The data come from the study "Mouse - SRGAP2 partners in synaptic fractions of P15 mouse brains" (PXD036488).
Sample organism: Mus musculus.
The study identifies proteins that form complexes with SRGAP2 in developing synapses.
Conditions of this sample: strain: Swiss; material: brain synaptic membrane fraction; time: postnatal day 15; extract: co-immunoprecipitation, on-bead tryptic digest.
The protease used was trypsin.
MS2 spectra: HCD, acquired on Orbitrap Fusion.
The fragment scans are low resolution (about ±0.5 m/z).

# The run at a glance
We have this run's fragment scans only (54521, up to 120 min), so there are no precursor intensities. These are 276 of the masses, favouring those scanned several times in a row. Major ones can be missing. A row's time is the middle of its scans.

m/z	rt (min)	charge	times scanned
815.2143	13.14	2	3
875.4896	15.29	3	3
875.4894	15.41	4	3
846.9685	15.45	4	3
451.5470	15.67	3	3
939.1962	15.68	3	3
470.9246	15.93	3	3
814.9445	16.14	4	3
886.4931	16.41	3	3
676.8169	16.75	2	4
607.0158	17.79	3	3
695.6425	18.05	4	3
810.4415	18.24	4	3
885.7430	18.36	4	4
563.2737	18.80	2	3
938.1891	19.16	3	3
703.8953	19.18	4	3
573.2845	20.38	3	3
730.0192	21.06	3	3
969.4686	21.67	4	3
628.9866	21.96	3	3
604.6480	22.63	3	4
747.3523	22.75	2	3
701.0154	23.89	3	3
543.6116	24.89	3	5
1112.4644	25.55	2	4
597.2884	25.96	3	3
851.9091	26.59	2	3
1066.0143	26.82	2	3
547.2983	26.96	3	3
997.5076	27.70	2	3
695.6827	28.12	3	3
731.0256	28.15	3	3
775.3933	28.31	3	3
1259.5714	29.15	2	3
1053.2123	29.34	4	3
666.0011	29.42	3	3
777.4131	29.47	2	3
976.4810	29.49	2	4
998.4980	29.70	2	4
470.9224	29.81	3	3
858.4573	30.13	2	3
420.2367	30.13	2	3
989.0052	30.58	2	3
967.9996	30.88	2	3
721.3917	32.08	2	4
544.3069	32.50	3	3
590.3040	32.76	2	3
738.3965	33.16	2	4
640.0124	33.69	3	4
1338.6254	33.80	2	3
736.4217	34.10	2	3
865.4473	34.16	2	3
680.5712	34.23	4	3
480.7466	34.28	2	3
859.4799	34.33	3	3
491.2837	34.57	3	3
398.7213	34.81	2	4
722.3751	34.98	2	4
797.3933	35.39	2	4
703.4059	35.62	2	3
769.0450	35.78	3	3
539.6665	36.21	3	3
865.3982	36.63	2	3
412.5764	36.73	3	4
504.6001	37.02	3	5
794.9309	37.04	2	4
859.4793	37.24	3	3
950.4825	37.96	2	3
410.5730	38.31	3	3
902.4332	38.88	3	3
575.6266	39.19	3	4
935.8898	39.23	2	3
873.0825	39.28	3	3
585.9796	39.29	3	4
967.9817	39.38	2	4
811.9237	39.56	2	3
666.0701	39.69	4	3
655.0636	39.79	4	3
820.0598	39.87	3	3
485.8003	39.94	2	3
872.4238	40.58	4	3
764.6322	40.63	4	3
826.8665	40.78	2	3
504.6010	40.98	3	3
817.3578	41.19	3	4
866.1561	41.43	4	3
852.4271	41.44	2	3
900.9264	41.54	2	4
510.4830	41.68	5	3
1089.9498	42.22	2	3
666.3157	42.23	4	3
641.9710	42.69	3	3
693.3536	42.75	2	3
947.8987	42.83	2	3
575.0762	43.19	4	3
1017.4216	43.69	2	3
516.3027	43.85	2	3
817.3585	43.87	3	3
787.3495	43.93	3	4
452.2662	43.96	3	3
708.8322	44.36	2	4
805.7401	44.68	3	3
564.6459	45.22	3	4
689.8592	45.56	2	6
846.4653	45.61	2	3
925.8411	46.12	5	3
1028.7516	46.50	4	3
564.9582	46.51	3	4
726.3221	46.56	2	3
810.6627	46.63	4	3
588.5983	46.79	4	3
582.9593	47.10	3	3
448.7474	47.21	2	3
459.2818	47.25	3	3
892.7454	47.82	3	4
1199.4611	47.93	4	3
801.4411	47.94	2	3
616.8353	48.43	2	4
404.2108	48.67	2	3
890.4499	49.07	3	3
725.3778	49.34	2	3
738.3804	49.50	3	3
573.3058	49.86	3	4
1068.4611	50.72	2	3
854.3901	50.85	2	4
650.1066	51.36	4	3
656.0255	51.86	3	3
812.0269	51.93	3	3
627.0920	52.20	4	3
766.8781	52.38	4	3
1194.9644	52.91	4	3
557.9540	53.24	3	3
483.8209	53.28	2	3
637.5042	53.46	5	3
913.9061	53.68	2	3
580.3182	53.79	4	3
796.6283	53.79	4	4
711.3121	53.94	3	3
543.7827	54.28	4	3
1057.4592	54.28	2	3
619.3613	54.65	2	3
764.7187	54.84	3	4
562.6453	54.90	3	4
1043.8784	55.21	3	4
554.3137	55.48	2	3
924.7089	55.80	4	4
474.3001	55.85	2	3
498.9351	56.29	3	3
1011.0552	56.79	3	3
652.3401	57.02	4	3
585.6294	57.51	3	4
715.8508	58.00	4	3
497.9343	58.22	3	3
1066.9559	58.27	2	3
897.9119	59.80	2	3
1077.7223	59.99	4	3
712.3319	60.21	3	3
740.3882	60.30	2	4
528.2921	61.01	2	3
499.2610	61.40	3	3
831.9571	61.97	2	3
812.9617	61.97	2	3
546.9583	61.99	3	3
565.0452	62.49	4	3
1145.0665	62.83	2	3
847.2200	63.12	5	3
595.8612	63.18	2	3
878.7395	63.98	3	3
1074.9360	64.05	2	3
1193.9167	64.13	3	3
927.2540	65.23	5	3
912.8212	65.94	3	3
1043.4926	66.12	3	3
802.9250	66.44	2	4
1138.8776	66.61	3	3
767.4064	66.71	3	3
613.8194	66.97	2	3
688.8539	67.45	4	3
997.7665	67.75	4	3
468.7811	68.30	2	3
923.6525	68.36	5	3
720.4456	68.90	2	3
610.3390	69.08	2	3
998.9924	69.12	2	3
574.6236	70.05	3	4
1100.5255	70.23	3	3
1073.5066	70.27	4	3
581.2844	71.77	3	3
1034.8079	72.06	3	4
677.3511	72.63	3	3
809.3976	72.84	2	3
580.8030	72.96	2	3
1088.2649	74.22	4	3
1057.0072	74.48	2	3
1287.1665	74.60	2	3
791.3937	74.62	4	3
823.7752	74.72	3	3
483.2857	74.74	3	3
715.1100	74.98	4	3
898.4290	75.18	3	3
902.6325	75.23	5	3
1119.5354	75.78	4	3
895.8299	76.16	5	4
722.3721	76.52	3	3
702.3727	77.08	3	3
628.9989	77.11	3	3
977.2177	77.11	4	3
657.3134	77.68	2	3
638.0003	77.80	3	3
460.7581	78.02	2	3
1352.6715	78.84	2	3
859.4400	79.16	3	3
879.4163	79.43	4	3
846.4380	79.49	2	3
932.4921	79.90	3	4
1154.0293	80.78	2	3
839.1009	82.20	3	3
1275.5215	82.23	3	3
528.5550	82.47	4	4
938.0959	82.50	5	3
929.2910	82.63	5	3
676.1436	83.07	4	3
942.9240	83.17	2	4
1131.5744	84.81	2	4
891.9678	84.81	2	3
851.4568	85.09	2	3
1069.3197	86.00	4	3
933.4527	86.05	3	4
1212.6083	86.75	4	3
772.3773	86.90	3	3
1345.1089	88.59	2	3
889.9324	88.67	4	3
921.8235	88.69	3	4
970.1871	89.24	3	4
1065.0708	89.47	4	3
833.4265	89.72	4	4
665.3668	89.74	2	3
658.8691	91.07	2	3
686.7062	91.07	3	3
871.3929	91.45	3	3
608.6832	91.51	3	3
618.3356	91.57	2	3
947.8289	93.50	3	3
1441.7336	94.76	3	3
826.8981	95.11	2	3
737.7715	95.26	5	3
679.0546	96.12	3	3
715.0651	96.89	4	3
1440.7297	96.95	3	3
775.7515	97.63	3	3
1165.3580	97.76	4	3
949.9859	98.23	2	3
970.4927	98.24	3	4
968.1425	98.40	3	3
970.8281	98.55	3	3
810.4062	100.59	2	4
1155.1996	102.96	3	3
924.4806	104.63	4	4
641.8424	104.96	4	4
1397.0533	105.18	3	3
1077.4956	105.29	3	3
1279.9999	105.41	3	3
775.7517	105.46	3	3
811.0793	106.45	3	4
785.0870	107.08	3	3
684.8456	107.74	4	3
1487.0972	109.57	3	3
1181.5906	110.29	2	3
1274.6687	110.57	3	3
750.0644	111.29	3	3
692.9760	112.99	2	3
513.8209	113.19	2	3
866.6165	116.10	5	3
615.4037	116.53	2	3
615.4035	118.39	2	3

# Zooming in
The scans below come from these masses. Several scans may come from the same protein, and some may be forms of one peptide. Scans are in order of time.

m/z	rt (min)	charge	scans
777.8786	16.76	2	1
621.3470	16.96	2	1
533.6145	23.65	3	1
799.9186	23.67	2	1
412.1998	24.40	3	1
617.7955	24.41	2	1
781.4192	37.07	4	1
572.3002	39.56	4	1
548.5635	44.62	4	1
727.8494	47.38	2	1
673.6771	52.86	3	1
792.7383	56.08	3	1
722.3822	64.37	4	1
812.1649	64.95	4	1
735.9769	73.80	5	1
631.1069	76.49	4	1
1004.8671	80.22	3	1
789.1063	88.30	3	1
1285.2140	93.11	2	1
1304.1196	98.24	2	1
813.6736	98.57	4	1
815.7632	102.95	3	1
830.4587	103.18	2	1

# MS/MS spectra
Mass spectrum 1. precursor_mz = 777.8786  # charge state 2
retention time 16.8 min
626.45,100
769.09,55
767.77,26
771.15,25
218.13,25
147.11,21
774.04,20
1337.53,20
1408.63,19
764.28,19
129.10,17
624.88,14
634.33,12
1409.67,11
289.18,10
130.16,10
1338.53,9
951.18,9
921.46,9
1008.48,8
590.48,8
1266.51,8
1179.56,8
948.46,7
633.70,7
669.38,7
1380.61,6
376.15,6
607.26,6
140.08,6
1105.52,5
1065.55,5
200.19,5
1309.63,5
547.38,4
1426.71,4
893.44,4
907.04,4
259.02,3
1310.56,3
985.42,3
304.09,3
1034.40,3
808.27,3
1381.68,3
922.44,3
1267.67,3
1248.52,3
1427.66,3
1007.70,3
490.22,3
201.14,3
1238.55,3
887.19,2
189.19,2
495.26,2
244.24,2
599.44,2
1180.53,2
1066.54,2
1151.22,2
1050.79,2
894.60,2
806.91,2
Peaks accounted for: y1 at 147.11 | y2 at 218.13 | y3 at 289.18 | y4 at 376.15 | y5 at 490.22 | y6 at 547.38 | y7 at 634.33 | y11 at 948.46 | y13++ at 626.45 | b2 at 189.19 | b3 at 304.09 | b5 at 607.26 | b8 at 808.27 | b9 at 921.46 | b10 at 1008.48 | b11 at 1065.55 | b12 at 1179.56 | b12++ at 590.48 | b13 at 1266.51 | b14 at 1337.53 | b15 at 1408.63 | y1-H2O at 129.10 | y2-H2O at 200.19 | b13-H2O at 1248.52 | b13-H2O++ at 624.88 | a9 at 893.44 | a13 at 1238.55 | a14 at 1309.63 | a15 at 1380.61 | precursor-H2O++ at 769.09 | b9 iso1 at 922.44 | b11 iso1 at 1066.54 | b12 iso1 at 1180.53 | b13 iso1 at 1267.67 | b14 iso1 at 1338.53 | b15 iso1 at 1409.67
Peptide matches:
#1 TSDFRGGSLSGNSAAK 0.99

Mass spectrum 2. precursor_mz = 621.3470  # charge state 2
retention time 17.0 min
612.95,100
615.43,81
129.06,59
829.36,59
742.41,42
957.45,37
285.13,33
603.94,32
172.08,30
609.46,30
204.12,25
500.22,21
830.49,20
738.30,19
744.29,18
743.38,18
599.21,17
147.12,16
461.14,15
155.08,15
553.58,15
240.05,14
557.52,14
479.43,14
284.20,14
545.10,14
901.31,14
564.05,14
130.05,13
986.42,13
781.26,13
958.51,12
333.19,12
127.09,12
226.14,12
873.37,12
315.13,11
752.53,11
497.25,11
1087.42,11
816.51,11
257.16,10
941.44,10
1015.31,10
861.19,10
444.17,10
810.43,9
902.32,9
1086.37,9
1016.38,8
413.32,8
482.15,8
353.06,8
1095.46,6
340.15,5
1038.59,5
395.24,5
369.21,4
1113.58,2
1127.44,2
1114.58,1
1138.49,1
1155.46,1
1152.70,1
Peaks accounted for: y1 at 147.12 | y2 at 204.12 | y3 at 333.19 | y4 at 461.14 | y7 at 742.41 | y8 at 829.36 | y9 at 957.45 | y9++ at 479.43 | b2 at 172.08 | b3 at 285.13 | b4 at 413.32 | b5 at 500.22 | b10 at 1038.59 | b11 at 1095.46 | y1-H2O at 129.06 | y3-H2O at 315.13 | y4-NH3 at 444.17 | b2-NH3 at 155.08 | b4-H2O at 395.24 | b5-H2O at 482.15 | a3 at 257.16 | y7 iso1 at 743.38 | y8 iso1 at 830.49 | y9 iso1 at 958.51
Peptide matches:
#1 NGLKSPAIQEGK 0.99

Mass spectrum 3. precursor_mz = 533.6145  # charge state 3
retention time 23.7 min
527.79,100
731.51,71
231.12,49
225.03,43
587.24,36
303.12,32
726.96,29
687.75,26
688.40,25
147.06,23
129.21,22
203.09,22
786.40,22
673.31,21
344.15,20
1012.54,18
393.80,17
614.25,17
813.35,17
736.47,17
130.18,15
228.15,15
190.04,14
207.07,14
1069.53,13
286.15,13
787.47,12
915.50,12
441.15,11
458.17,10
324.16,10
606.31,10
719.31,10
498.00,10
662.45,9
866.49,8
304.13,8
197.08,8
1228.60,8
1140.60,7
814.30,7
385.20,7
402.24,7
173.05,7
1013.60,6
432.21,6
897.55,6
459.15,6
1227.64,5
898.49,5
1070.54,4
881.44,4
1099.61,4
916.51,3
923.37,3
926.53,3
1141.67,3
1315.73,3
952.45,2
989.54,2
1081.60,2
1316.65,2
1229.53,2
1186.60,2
Peaks accounted for: y1 at 147.06 | y3++ at 203.09 | y5 at 673.31 | y6 at 786.40 | y6++ at 393.80 | y7 at 915.50 | y7++ at 458.17 | y8 at 1012.54 | y9 at 1069.53 | y10 at 1140.60 | y11 at 1227.64 | y11++ at 614.25 | y12++ at 687.75 | y13++ at 731.51 | b2 at 225.03 | b6 at 587.24 | b8 at 813.35 | b9 at 926.53 | b12++ at 662.45 | b13++ at 726.96 | y7-H2O at 897.55 | b2-H2O at 207.07 | b4-H2O at 441.15 | a2 at 197.08 | a3 at 344.15 | precursor-H2O+++ at 527.79 | y6 iso1 at 787.47 | b8 iso1 at 814.30 | y7 iso1 at 916.51 | y8 iso1 at 1013.60 | y9 iso1 at 1070.54 | y10 iso1 at 1141.67
Peptide matches:
#1 HSFSAGPELLRQEK 0.99

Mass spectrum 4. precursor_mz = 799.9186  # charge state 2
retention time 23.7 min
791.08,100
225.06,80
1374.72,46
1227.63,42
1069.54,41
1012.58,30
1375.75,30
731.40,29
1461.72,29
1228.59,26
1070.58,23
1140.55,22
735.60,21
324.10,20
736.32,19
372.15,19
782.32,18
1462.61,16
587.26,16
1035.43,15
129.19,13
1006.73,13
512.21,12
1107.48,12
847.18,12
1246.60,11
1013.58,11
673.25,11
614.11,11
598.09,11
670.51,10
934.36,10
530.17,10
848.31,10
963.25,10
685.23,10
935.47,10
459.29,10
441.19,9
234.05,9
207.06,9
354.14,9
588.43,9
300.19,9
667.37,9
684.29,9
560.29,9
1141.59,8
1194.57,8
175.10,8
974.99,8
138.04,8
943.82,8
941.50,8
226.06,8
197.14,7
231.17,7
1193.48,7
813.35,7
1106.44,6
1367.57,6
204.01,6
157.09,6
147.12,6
The same neutral mass as scan 3, at another charge and at about the same time. Recurring here: scan 3's b8, y1, y5, y8, y9, y10, y11 and y13++.
Peaks accounted for: y1 at 147.12 | y4 at 560.29 | y5 at 673.25 | y8 at 1012.58 | y9 at 1069.54 | y10 at 1140.55 | y11 at 1227.63 | y12 at 1374.72 | y13 at 1461.72 | y13++ at 731.40 | b2 at 225.06 | b3 at 372.15 | b4 at 459.29 | b5 at 530.17 | b6 at 587.26 | b7 at 684.29 | b8 at 813.35 | b2-H2O at 207.06 | b3-H2O at 354.14 | b4-H2O at 441.19 | b5-H2O at 512.21 | a2 at 197.14 | precursor-H2O++ at 791.08 | y8 iso1 at 1013.58 | y9 iso1 at 1070.58 | y10 iso1 at 1141.59 | y11 iso1 at 1228.59 | y12 iso1 at 1375.75 | y13 iso1 at 1462.61
Peptide matches:
#1 HSFSAGPELLRQEK 0.99

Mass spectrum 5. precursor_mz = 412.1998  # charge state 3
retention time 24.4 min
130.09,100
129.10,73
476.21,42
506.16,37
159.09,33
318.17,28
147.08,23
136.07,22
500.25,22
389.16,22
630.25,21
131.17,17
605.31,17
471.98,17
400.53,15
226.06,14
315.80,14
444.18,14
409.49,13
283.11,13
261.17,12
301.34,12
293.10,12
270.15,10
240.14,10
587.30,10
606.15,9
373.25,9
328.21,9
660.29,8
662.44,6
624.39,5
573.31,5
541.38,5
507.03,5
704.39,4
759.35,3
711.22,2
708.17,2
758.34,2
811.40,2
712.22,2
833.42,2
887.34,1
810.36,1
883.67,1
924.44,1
Peaks accounted for: y1 at 147.08 | y2 at 261.17 | y3 at 318.17 | y4 at 389.16 | y5 at 476.21 | y6 at 605.31 | b3 at 444.18 | b4 at 630.25 | b4++ at 315.80 | b5 at 759.35 | y1-H2O at 129.10 | b2-H2O at 240.14 | imm W at 159.09
Peptide matches:
#1 KEWWESAGNK 0.99

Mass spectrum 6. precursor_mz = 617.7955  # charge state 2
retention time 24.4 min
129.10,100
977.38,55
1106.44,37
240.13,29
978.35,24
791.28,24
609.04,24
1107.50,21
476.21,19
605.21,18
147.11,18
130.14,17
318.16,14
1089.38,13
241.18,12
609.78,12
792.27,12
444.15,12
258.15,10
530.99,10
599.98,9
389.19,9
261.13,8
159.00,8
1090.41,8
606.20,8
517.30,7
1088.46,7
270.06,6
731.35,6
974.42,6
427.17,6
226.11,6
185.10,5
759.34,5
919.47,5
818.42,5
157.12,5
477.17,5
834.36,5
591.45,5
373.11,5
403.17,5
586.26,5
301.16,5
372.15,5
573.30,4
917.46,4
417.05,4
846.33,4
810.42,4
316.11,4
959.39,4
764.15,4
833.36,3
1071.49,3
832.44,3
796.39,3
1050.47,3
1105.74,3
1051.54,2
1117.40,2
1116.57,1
Same neutral mass as scan 5, in a different charge state and at about the same time. Shared peaks include that scan's b3, b5, y1, y2, y3, y4, y5 and y6.
Peaks accounted for: y1 at 147.11 | y2 at 261.13 | y3 at 318.16 | y4 at 389.19 | y5 at 476.21 | y6 at 605.21 | y7 at 791.28 | y8 at 977.38 | y9 at 1106.44 | b2 at 258.15 | b3 at 444.15 | b5 at 759.34 | b6 at 846.33 | b7 at 917.46 | b8 at 974.42 | y1-H2O at 129.10 | y3-NH3 at 301.16 | y4-NH3 at 372.15 | y8-H2O at 959.39 | y9-NH3 at 1089.38 | b2-H2O at 240.13 | b3-NH3 at 427.17 | b9-NH3 at 1071.49 | a5 at 731.35 | a6 at 818.42 | precursor-H2O++ at 609.04 | precursor-NH3++ at 609.78 | imm W at 159.00 | y5 iso1 at 477.17 | y6 iso1 at 606.20 | y7 iso1 at 792.27 | y8 iso1 at 978.35 | y9-NH3 iso1 at 1090.41 | y9 iso1 at 1107.50
Peptide matches:
#1 KEWWESAGNK 0.99

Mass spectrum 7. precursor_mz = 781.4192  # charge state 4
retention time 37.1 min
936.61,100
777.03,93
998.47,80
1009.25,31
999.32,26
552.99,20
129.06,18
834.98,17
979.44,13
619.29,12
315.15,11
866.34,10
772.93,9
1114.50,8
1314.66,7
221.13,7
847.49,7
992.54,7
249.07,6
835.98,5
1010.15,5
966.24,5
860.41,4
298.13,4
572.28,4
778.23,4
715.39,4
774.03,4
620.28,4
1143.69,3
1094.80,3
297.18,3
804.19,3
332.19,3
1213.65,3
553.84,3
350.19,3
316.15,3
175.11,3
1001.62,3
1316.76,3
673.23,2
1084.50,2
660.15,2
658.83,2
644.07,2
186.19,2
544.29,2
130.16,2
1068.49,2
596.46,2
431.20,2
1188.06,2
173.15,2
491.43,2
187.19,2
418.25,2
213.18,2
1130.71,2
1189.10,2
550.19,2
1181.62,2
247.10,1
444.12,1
Peaks accounted for: y1 at 175.11 | y5 at 619.29 | y7 at 847.49 | y17++ at 1009.25 | y20++ at 1143.69 | y23+++ at 866.34 | y25+++ at 936.61 | y26+++ at 979.44 | y27+++ at 998.47 | b2 at 186.19 | b3 at 315.15 | b11++ at 552.99 | b12++ at 596.46 | b23+++ at 834.98 | b3-H2O at 297.18 | b3-NH3 at 298.13 | y5 iso1 at 620.28
Peptide matches:
#1 KGEPLGPRGPDSPLLQRPQHLIDQGQMR at M+2 0.99

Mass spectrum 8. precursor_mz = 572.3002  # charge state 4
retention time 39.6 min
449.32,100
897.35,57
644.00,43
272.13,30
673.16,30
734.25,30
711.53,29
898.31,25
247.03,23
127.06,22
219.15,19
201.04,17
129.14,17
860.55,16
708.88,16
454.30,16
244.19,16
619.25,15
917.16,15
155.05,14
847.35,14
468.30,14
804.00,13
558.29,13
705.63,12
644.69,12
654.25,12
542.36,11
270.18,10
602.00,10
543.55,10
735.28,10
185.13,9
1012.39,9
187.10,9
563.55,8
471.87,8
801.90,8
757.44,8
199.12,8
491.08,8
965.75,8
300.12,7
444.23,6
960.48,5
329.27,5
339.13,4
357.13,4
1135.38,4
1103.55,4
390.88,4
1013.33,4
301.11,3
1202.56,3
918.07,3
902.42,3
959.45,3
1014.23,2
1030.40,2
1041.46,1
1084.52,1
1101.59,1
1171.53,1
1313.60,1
Peaks accounted for: y4 at 491.08 | y5 at 619.25 | y6 at 734.25 | y7 at 847.35 | y8 at 960.48 | y13++ at 804.00 | y14++ at 860.55 | y15++ at 917.16 | y16++ at 965.75 | y16+++ at 644.00 | y17+++ at 673.16 | b2 at 155.05 | b3 at 270.18 | b4 at 357.13 | b5 at 454.30 | b4-H2O at 339.13 | a2 at 127.06 | b13-H2O++ or y18+++ at 711.53 | y6 iso1 at 735.28
Peptide matches:
#1 GPDSPLLQRPQHLIDQGQMR 0.99

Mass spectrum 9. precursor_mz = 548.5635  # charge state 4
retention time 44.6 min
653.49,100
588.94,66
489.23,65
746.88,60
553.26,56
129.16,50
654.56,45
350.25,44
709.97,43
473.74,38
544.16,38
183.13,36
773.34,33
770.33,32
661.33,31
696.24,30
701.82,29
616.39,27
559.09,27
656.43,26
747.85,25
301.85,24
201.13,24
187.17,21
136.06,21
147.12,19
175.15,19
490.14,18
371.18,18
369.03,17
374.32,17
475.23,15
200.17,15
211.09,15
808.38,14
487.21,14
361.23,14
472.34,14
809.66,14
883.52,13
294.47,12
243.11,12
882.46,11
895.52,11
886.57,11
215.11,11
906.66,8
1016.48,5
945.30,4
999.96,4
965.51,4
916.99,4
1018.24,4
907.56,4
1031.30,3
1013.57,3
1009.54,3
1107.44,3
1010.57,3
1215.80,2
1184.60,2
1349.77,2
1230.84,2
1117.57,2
Peaks accounted for: y1 at 175.15 | y3 at 361.23 | y4 at 489.23 | y5++ at 301.85 | y6++ at 350.25 | y9++ at 553.26 | y10++ at 588.94 | y11++ at 653.49 | y12++ at 709.97 | y12+++ at 473.74 | b5++ at 294.47 | b7 at 773.34 | b8 at 886.57 | b13++ at 746.88 | b17++ at 965.51 | b18++ at 1009.54 | b18-H2O++ at 999.96 | y4 iso1 at 490.14
Peptide matches:
#1 ETSRISVLEALRHPIQVSR 0.99

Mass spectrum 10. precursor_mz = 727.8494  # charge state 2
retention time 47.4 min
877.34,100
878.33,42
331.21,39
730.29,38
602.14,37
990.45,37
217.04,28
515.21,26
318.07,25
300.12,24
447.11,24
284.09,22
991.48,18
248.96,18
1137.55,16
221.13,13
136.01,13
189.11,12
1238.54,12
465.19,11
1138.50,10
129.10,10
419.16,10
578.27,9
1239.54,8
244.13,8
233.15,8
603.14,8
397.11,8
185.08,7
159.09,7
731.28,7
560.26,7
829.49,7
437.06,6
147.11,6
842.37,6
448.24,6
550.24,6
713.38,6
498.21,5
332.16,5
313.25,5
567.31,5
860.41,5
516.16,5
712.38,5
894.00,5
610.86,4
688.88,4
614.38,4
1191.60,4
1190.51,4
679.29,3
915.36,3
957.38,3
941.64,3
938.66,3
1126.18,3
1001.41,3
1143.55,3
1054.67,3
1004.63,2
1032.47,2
Peaks accounted for: y4 at 515.21 | y5 at 602.14 | y6 at 730.29 | y7 at 877.34 | y8 at 990.45 | y9 at 1137.55 | y10 at 1238.54 | b2 at 217.04 | b3 at 318.07 | b4 at 465.19 | b5 at 578.27 | y2-H2O at 244.13 | y4-NH3 at 498.21 | y6-H2O at 712.38 | y7-NH3 at 860.41 | b3-H2O at 300.12 | b4-H2O at 447.11 | b5-H2O at 560.26 | a2 at 189.11 | a4 at 437.06 | a5 at 550.24 | b4-H2O iso1 at 448.24 | y4 iso1 at 516.16 | y5 iso1 at 603.14 | y6 iso1 at 731.28 | y7 iso1 at 878.33 | y8 iso1 at 991.48 | y9 iso1 at 1138.50 | y10 iso1 at 1239.54
Peptide matches:
#1 SETFIFQSPRQD 0.99

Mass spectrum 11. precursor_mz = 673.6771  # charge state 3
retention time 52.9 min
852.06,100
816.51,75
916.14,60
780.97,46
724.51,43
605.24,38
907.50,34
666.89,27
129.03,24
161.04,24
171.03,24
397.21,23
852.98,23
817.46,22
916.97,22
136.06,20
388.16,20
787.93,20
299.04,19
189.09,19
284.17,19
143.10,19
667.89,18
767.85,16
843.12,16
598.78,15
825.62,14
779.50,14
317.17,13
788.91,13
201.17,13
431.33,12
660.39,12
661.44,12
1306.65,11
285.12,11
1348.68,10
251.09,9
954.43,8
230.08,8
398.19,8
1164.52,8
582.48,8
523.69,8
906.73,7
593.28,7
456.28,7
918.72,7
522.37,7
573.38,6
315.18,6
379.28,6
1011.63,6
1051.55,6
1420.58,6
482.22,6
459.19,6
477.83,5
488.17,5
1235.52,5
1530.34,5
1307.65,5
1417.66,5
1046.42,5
Peaks accounted for: y2 at 284.17 | y3 at 397.21 | y8 at 1011.63 | y11++ at 666.89 | y12++ at 724.51 | y13++ at 780.97 | y14++ at 816.51 | y15++ at 852.06 | y16++ at 916.14 | b2 at 189.09 | b3 at 317.17 | b4 at 388.16 | b5 at 459.19 | b11 at 1164.52 | y1-H2O at 129.03 | y3-H2O at 379.28 | y15-H2O++ at 843.12 | y16-H2O+++ at 605.24 | b2-H2O at 171.03 | b3-H2O at 299.04 | a2 at 161.04 | imm Y at 136.06 | y3 iso1 at 398.19
Peptide matches:
#1 STQAALDSAYRELTDLHK 0.99

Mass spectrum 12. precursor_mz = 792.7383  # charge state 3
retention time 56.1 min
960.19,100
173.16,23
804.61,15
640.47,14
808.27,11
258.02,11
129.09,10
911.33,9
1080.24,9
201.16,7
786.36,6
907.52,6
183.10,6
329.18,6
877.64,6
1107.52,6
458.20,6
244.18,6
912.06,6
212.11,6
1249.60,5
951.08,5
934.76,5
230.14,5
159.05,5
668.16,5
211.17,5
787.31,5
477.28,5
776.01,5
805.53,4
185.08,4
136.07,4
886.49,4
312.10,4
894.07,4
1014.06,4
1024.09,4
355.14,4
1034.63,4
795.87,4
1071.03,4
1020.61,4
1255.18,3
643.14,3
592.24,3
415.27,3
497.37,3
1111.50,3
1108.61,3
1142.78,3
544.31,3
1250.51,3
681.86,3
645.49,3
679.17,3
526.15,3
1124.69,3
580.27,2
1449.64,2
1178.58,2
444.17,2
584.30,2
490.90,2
Peaks accounted for: y4 at 477.28 | y5 at 592.24 | y7 at 808.27 | y8 at 907.52 | y9 at 1020.61 | y10 at 1107.52 | y11 at 1178.58 | y12 at 1249.60 | y13++ at 681.86 | y18++ at 911.33 | y19++ at 960.19 | y19+++ at 640.47 | b2 at 201.16 | b3 at 329.18 | b4 at 458.20 | y1-H2O at 129.09 | y21-NH3++ at 1080.24 | b2-H2O at 183.10 | b3-NH3 at 312.10 | a2 at 173.16 | y10 iso1 at 1108.61 | y12 iso1 at 1250.51
Peptide matches:
#1 TVQEPPGSMSIAASLVSEDTKTK 0.99

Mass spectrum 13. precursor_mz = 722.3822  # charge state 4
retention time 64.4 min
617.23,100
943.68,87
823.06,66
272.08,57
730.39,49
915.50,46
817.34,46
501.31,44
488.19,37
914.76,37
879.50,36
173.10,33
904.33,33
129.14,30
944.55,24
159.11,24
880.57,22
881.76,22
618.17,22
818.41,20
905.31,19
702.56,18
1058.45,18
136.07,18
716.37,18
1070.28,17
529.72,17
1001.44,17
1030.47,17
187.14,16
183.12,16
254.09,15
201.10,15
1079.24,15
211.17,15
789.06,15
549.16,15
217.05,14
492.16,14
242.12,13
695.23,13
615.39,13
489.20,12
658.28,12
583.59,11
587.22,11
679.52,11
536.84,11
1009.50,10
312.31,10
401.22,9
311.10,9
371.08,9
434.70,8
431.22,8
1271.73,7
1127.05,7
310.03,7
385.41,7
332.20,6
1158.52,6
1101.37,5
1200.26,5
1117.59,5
Peaks accounted for: y2 at 272.08 | y3 at 401.22 | y3++ at 201.10 | y4 at 488.19 | y5 at 617.23 | y6 at 730.39 | y7 at 817.34 | y8 at 904.33 | y9 at 1001.44 | y9++ at 501.31 | y10 at 1058.45 | y10++ at 529.72 | y13++ at 679.52 | b3++ at 187.14 | b5 at 615.39 | b14++ at 823.06 | b15++ at 879.50 | b16++ at 915.50 | b17++ at 943.68 | b20++ at 1079.24 | b22++ at 1200.26 | y2-H2O at 254.09 | a2 at 217.05 | b10++ or b14+++ at 549.16 | imm Y at 136.07 | y4 iso1 at 489.20 | y5 iso1 at 618.17 | y7 iso1 at 818.41 | y8 iso1 at 905.31
Peptide matches:
#1 IMKEILGSPQRLYDLAGPSSIESEPR 0.99

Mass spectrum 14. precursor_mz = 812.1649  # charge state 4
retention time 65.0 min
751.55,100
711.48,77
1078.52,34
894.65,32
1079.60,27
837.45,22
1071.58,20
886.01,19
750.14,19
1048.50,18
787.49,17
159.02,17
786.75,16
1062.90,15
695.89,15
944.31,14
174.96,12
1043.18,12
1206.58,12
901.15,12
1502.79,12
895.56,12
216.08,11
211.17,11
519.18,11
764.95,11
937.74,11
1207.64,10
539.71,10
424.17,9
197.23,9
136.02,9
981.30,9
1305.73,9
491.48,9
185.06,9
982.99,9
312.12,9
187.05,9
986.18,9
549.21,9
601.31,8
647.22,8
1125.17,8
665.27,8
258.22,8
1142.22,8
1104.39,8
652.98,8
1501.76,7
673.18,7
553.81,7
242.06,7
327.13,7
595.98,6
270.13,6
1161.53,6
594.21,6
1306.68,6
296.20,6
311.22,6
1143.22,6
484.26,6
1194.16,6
Peaks accounted for: y8++ at 491.48 | y9 at 1078.52 | y9++ at 539.71 | y10 at 1206.58 | y11 at 1305.73 | y13 at 1501.76 | y13++ at 751.55 | y16++ at 894.65 | y19++ at 1043.18 | y19+++ at 695.89 | y20++ at 1071.58 | b5 at 519.18 | b6 at 647.22 | b8++ at 424.17 | b10 at 1104.39 | b11 at 1161.53 | b15++ at 786.75 | b2 or y1 at 174.96 | b16++ or y15++ at 837.45 | y9 iso1 at 1079.60 | y10 iso1 at 1207.64 | y11 iso1 at 1306.68
Peptide matches:
#1 SSSQEQSLEQGPSLNTAPVVQPHSIQELVR 0.90

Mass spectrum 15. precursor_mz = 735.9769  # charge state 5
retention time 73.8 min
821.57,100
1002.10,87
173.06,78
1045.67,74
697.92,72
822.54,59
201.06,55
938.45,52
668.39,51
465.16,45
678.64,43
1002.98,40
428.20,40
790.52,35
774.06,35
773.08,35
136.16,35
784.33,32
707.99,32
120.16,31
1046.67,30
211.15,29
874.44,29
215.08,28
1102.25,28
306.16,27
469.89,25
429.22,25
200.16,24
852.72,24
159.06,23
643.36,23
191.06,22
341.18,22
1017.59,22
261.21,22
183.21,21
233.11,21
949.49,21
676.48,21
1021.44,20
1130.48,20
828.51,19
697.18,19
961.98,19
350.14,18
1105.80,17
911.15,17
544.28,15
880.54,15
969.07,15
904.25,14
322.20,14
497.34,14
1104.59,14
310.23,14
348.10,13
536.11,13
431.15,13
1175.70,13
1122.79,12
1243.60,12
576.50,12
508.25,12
Peaks accounted for: y4 at 428.20 | y6 at 643.36 | y6++ at 322.20 | y9 at 938.45 | y9++ at 469.89 | y16++ at 852.72 | y19++ at 1002.10 | y19+++ at 668.39 | y20++ at 1045.67 | y21++ at 1102.25 | y22++ at 1175.70 | y22+++ at 784.33 | b2 at 201.06 | b5 at 544.28 | b8 at 874.44 | b9 at 1021.44 | b2-H2O at 183.21 | a2 at 173.06 | imm F at 120.16
Peptide matches:
#1 TVVDESENFFSAFLSPSDAHTIQKSPVVSKPPSK 0.90

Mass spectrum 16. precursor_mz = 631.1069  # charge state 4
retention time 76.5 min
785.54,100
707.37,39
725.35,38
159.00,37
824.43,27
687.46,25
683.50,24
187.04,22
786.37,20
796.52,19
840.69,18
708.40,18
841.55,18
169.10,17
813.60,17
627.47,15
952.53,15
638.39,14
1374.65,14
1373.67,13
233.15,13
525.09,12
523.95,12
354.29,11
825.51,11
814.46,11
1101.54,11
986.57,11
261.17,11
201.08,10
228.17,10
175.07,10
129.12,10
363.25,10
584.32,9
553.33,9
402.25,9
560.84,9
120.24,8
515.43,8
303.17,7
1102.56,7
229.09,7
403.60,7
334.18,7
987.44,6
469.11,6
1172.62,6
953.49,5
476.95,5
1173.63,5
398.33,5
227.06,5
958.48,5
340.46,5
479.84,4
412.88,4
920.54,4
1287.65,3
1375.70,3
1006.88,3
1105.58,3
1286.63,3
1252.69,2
Peaks accounted for: y1 at 175.07 | y2 at 303.17 | y3 at 402.25 | y4 at 515.43 | y7 at 986.57 | y8 at 1101.54 | y9 at 1172.62 | y10 at 1286.63 | y11 at 1373.67 | y11++ at 687.46 | y13++ at 785.54 | y13+++ at 523.95 | b2 at 228.17 | b6 at 638.39 | b7 at 725.35 | b7++ at 363.25 | b8 at 824.43 | b8++ at 412.88 | b9 at 952.53 | b9++ at 476.95 | b7-H2O at 707.37 | imm W at 159.00 | b7-H2O iso1 at 708.40 | b8 iso1 at 825.51 | b9 iso1 at 953.49 | y7 iso1 at 987.44 | y8 iso1 at 1102.56 | y11 iso1 at 1374.65
Peptide matches:
#1 ARLPSLSVQPVSNADWVWLVKR 0.99

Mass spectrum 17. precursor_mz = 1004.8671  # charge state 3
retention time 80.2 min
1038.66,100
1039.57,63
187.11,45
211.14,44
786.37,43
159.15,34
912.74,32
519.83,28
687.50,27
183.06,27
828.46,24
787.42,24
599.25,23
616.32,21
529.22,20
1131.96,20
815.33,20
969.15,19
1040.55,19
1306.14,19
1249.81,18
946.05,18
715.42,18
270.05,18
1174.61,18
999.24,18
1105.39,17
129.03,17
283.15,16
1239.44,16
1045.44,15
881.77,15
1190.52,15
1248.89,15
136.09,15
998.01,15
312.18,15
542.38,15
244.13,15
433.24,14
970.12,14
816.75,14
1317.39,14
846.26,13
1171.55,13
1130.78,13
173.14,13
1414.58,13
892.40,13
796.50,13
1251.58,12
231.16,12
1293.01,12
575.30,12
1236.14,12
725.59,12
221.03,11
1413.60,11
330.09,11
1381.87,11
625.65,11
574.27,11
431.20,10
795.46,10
Peaks accounted for: y2 at 244.13 | y3++ at 173.14 | y5 at 529.22 | y6 at 616.32 | y7 at 715.42 | y8 at 828.46 | y10 at 1038.66 | y10++ at 519.83 | y18++ at 912.74 | y19++ at 969.15 | y27++ at 1413.60 | b2 at 187.11 | b16++ at 846.26 | b17++ at 881.77 | b8-NH3 at 815.33 | b11-H2O at 1171.55 | a2 at 159.15 | imm Y at 136.09 | y10 iso1 at 1039.57
Peptide matches:
#1 SVSEINSDDELPGKGYALVPIIVSPSTPK 0.99

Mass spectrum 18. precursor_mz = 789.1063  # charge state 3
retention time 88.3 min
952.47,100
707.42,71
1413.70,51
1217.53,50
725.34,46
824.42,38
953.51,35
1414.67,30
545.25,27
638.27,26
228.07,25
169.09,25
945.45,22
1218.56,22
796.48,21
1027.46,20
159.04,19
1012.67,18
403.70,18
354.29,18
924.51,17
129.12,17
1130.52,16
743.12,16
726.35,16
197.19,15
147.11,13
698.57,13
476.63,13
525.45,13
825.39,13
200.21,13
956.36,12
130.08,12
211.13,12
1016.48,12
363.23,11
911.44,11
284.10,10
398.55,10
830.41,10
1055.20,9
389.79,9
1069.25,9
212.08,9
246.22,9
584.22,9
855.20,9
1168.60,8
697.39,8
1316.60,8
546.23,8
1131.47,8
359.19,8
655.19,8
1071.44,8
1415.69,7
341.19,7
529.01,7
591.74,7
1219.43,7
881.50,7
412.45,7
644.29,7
Compared with scan 16, the neutral mass is about 156.10 Da lighter. Recurring here: that scan's b2, b6, b7, b7++, b8, b9 and b9++. Moved by the same mass: that scan's y2 to 147.11 (y1 here), y3 to 246.22 (y2 here), y4 to 359.19 (y3 here), y7 to 830.41 (y6 here), y8 to 945.45 (y7 here).
Peaks accounted for: y1 at 147.11 | y2 at 246.22 | y3 at 359.19 | y4 at 545.25 | y5 at 644.29 | y6 at 830.41 | y7 at 945.45 | y8 at 1016.48 | y9 at 1130.52 | y10 at 1217.53 | y11 at 1316.60 | y12 at 1413.70 | y12++ at 707.42 | b2 at 228.07 | b6 at 638.27 | b7 at 725.34 | b7++ at 363.23 | b8 at 824.42 | b9 at 952.47 | b9++ at 476.63 | b10++ at 525.45 | b17++ at 911.44 | y1-H2O at 129.12 | a7 at 697.39 | a8 at 796.48 | a9 at 924.51 | imm W at 159.04 | y4 iso1 at 546.23 | b7 iso1 at 726.35 | b8 iso1 at 825.39 | b9 iso1 at 953.51 | y9 iso1 at 1131.47 | y10 iso1 at 1218.56 | y12 iso1 at 1414.67
Peptide matches:
#1 ARLPSLSVQPVSNADWVWLVK 0.99

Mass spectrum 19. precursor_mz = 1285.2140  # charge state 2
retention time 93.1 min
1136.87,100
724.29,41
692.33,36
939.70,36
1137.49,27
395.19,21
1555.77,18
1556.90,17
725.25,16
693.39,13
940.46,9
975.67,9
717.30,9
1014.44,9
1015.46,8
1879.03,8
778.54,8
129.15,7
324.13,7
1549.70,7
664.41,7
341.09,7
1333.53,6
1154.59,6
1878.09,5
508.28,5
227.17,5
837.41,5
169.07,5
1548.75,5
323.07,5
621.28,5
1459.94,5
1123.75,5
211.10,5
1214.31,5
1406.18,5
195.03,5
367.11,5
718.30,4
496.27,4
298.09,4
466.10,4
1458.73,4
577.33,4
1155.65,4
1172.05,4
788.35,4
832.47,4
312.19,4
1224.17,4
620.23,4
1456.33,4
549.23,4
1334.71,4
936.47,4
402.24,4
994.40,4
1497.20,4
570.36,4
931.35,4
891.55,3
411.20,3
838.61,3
Peaks accounted for: y4 at 402.24 | y6 at 570.36 | y8 at 724.29 | y9 at 837.41 | y10 at 936.47 | y15 at 1458.73 | y16 at 1555.77 | y16++ at 778.54 | y20 at 1878.09 | y20++ at 939.70 | y24++ at 1136.87 | y25++ at 1172.05 | b2 at 227.17 | b3 at 298.09 | b4 at 395.19 | b6 at 621.28 | b7 at 692.33 | b11 at 1014.44 | y1-H2O at 129.15 | a4 at 367.11 | a7 at 664.41 | b7 iso1 at 693.39 | y8 iso1 at 725.25 | y16 iso1 at 1556.90
Peptide matches:
#1 LLAPPEAPGPAPPPAAWVIPGPATGPK 0.90

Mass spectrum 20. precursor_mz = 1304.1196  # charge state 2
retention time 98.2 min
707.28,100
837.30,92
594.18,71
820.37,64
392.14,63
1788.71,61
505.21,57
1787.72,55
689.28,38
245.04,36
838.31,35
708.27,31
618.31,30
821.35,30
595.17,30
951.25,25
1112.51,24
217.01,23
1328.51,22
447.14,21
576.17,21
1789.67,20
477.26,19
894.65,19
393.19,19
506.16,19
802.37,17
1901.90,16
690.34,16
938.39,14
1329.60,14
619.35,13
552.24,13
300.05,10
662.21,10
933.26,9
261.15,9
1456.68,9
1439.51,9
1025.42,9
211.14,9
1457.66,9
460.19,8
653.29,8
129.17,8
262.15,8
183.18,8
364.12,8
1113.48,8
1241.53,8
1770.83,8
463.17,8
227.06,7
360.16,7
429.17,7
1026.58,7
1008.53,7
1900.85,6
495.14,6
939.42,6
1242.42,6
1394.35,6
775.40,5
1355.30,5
Peaks accounted for: y5 at 495.14 | y6 at 552.24 | y7 at 653.29 | y9 at 837.30 | y10 at 938.39 | y11 at 1025.42 | y12 at 1112.51 | y13 at 1241.53 | y14 at 1328.51 | y15 at 1456.68 | y18 at 1787.72 | y18++ at 894.65 | y19 at 1900.85 | y19++ at 951.25 | b3 at 300.05 | b4 at 447.14 | b5 at 594.18 | b6 at 707.28 | b7 at 820.37 | b16 at 1770.83 | y5-H2O at 477.26 | y11-NH3 at 1008.53 | y15-NH3 at 1439.51 | b4-H2O at 429.17 | b5-H2O at 576.17 | b6-H2O at 689.28 | b7-H2O at 802.37 | b5 iso1 at 595.17 | b6-H2O iso1 at 690.34 | b6 iso1 at 708.27 | b7 iso1 at 821.35 | y9 iso1 at 838.31 | y10 iso1 at 939.42 | y11 iso1 at 1026.58 | y12 iso1 at 1113.48 | y13 iso1 at 1242.42 | y14 iso1 at 1329.60 | y15 iso1 at 1457.66 | y18 iso1 at 1788.71
Peptide matches:
#1 SDPFFILPSFQSESSTPSTGGFSGK 0.99

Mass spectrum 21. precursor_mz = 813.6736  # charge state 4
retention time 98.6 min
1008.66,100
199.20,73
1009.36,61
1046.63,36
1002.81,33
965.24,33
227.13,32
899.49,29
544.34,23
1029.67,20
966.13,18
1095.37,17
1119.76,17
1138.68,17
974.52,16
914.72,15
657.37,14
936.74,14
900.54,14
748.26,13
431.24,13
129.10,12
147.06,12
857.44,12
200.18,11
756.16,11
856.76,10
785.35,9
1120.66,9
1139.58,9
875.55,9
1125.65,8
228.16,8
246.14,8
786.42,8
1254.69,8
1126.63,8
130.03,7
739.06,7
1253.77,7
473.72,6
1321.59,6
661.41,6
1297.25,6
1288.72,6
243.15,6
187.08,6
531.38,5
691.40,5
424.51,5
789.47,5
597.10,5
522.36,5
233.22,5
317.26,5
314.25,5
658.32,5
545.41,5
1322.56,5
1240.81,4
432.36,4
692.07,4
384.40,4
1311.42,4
Peaks accounted for: y1 at 147.06 | y2 at 246.14 | y3 at 317.26 | y4 at 431.24 | y5 at 544.34 | y6 at 657.37 | y7 at 785.35 | y8 at 899.49 | y10 at 1125.65 | y11 at 1253.77 | y12++ at 691.40 | y13++ at 756.16 | y15++ at 856.76 | y16++ at 914.72 | y17++ at 965.24 | y18++ at 1029.67 | y19++ at 1095.37 | y20++ at 1138.68 | y24+++ at 936.74 | y26+++ at 1008.66 | y27+++ at 1046.63 | b2 at 227.13 | b3 at 314.25 | b7 at 875.55 | b8 at 974.52 | b9++ at 531.38 | b11 at 1321.59 | b11++ at 661.41 | b19++ at 1119.76 | b22++ at 1297.25 | y1-H2O at 129.10 | a2 at 199.20 | y4 iso1 at 432.36 | y5 iso1 at 545.41 | y6 iso1 at 658.32 | y8 iso1 at 900.54 | y10 iso1 at 1126.63 | b11 iso1 at 1322.56
Peptide matches:
#1 LLSEERFVSMETDSDEKQLLNQILNAVK at M+2 0.99

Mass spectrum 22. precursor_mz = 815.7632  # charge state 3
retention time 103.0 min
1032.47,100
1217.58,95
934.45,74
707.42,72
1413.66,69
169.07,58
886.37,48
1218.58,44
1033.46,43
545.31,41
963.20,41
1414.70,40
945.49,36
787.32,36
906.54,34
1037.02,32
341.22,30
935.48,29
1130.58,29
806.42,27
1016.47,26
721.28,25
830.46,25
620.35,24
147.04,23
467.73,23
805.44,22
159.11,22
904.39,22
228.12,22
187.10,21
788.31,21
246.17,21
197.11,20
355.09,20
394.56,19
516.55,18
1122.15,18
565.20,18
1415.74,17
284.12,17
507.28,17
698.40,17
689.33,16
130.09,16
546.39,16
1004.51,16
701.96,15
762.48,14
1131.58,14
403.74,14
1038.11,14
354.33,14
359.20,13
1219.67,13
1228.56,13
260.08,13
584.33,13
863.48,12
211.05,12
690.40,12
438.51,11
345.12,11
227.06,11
Compared with scan 18, this peptide measures about 79.97 Da heavier. Shared peaks include that scan's y3, y4, y6, y7, y8, y9, y10 and y12. Shifted by that mass, divided by the ion's charge: scan 18's b7 to 805.44, b8 to 904.39, b9 to 1032.47, b10++ to 565.20.
Peaks accounted for: y1 at 147.04 | y2 at 246.17 | y3 at 359.20 | y4 at 545.31 | y6 at 830.46 | y7 at 945.49 | y8 at 1016.47 | y9 at 1130.58 | y10 at 1217.58 | y12 at 1413.66 | b2 at 228.12 | b3 at 341.22 | b7 at 805.44 | b8 at 904.39 | b9 at 1032.47 | b10++ at 565.20 | b11 at 1228.56 | y1-NH3 at 130.09 | y12-H2O++ at 698.40 | y13-H2O++ at 762.48 | b2-NH3 at 211.05 | b5-H3PO4 at 507.28 | b6-H3PO4 at 620.35 | b7-H2O at 787.32 | b7-H3PO4++ at 354.33 | b8-H3PO4 at 806.42 | b8-H2O at 886.37 | b9-H3PO4 at 934.45 | b9-H3PO4++ at 467.73 | b14-H3PO4++ at 701.96 | b10-H3PO4++ or b9++ at 516.55 | y12++ or b7-H3PO4 at 707.42 | y17++ or a9 at 1004.51 | imm W at 159.11 | y4 iso1 at 546.39 | b9-H3PO4 iso1 at 935.48 | b9 iso1 at 1033.46 | y9 iso1 at 1131.58 | y10 iso1 at 1218.58 | y12 iso1 at 1414.70
Peptide matches:
#1 ARLPS[Phospho]LSVQPVSNADWVWLVK 0.95

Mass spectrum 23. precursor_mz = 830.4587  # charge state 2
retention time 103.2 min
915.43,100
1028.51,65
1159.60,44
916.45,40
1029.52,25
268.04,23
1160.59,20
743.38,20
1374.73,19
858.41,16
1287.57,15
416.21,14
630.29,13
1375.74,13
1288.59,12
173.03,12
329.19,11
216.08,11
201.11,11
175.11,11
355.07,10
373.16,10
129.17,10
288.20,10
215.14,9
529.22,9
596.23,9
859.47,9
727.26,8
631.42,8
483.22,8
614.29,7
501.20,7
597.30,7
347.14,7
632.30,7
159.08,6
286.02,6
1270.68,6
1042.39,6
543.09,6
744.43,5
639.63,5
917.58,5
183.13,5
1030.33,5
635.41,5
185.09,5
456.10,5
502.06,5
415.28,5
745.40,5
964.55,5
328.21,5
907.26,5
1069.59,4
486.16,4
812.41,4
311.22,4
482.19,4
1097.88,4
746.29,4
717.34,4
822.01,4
Peaks accounted for: y1 at 175.11 | y2 at 288.20 | y3 at 416.21 | y4 at 529.22 | y5 at 630.29 | y6 at 743.38 | y7 at 858.41 | y8 at 915.43 | y9 at 1028.51 | y10 at 1159.60 | y11 at 1287.57 | y12 at 1374.73 | b2 at 173.03 | b3 at 286.02 | b4 at 373.16 | b5 at 501.20 | y11-NH3 at 1270.68 | y11-H2O++ at 635.41 | b3-H2O at 268.04 | b4-H2O at 355.07 | b5-H2O at 483.22 | b6-H2O at 614.29 | b7-H2O at 727.26 | a7 at 717.34 | y7 iso1 at 859.47 | y8 iso1 at 916.45 | y9 iso1 at 1029.52 | y10 iso1 at 1160.59 | y11 iso1 at 1288.59 | y12 iso1 at 1375.74
Peptide matches:
#1 ATLSQMLGDLTLQLR 0.99

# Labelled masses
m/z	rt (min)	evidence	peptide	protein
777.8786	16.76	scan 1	TSDFRGGSLSGNSAAK	Arfgef3
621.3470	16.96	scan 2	NGLKSPAIQEGK	Arfgef3
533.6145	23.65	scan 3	HSFSAGPELLRQEK	Arfgef3
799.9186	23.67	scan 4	HSFSAGPELLRQEK	Arfgef3
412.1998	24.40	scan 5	KEWWESAGNK	Arfgef3
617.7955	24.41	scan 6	KEWWESAGNK	Arfgef3
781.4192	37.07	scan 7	KGEPLGPRGPDSPLLQRPQHLIDQGQMR at M+2	Arfgef3
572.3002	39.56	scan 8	GPDSPLLQRPQHLIDQGQMR	Arfgef3
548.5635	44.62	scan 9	ETSRISVLEALRHPIQVSR	Atad3a
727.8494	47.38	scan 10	SETFIFQSPRQD	Ap3s1
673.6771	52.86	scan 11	STQAALDSAYRELTDLHK	Tmf1
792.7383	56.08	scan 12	TVQEPPGSMSIAASLVSEDTKTK	Relch
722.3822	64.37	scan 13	IMKEILGSPQRLYDLAGPSSIESEPR	Arfgef3
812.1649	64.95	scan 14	SSSQEQSLEQGPSLNTAPVVQPHSIQELVR	Arfgef3
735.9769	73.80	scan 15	TVVDESENFFSAFLSPSDAHTIQKSPVVSKPPSK	Tmf1
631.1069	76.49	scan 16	ARLPSLSVQPVSNADWVWLVKR	Arfgef3
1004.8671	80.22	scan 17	SVSEINSDDELPGKGYALVPIIVSPSTPK	Tmf1
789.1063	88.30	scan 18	ARLPSLSVQPVSNADWVWLVK	Arfgef3
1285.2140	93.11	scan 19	LLAPPEAPGPAPPPAAWVIPGPATGPK	Camsap3
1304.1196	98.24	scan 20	SDPFFILPSFQSESSTPSTGGFSGK	Arfgef3
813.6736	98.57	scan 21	LLSEERFVSMETDSDEKQLLNQILNAVK at M+2	Arfgef3
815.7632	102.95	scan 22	ARLPS[Phospho]LSVQPVSNADWVWLVK	Arfgef3
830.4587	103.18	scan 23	ATLSQMLGDLTLQLR	Arfgef3

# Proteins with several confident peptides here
- Scans 1, 2, 3, 4, 5, 6, 7, 8, 13, 14, 16, 18, 20, 21, 22 and 23: 13 peptides of Brefeldin A-inhibited guanine nucleotide-exchange protein 3 (Arfgef3, Q3UGY8). These scans cover residues 75-102, 161-175, 365-390, 530-541, 1056-1085, 1092-1107, 1877-1898, 1929-1953, 1996-2005 and 2043-2084 of its 2170 residues.
- Scans 11, 15 and 17: 3 peptides of TATA element modulatory factor (Tmf1, B9EKI3). These scans cover residues 88-121, 334-362 and 653-670 of its 1091 residues.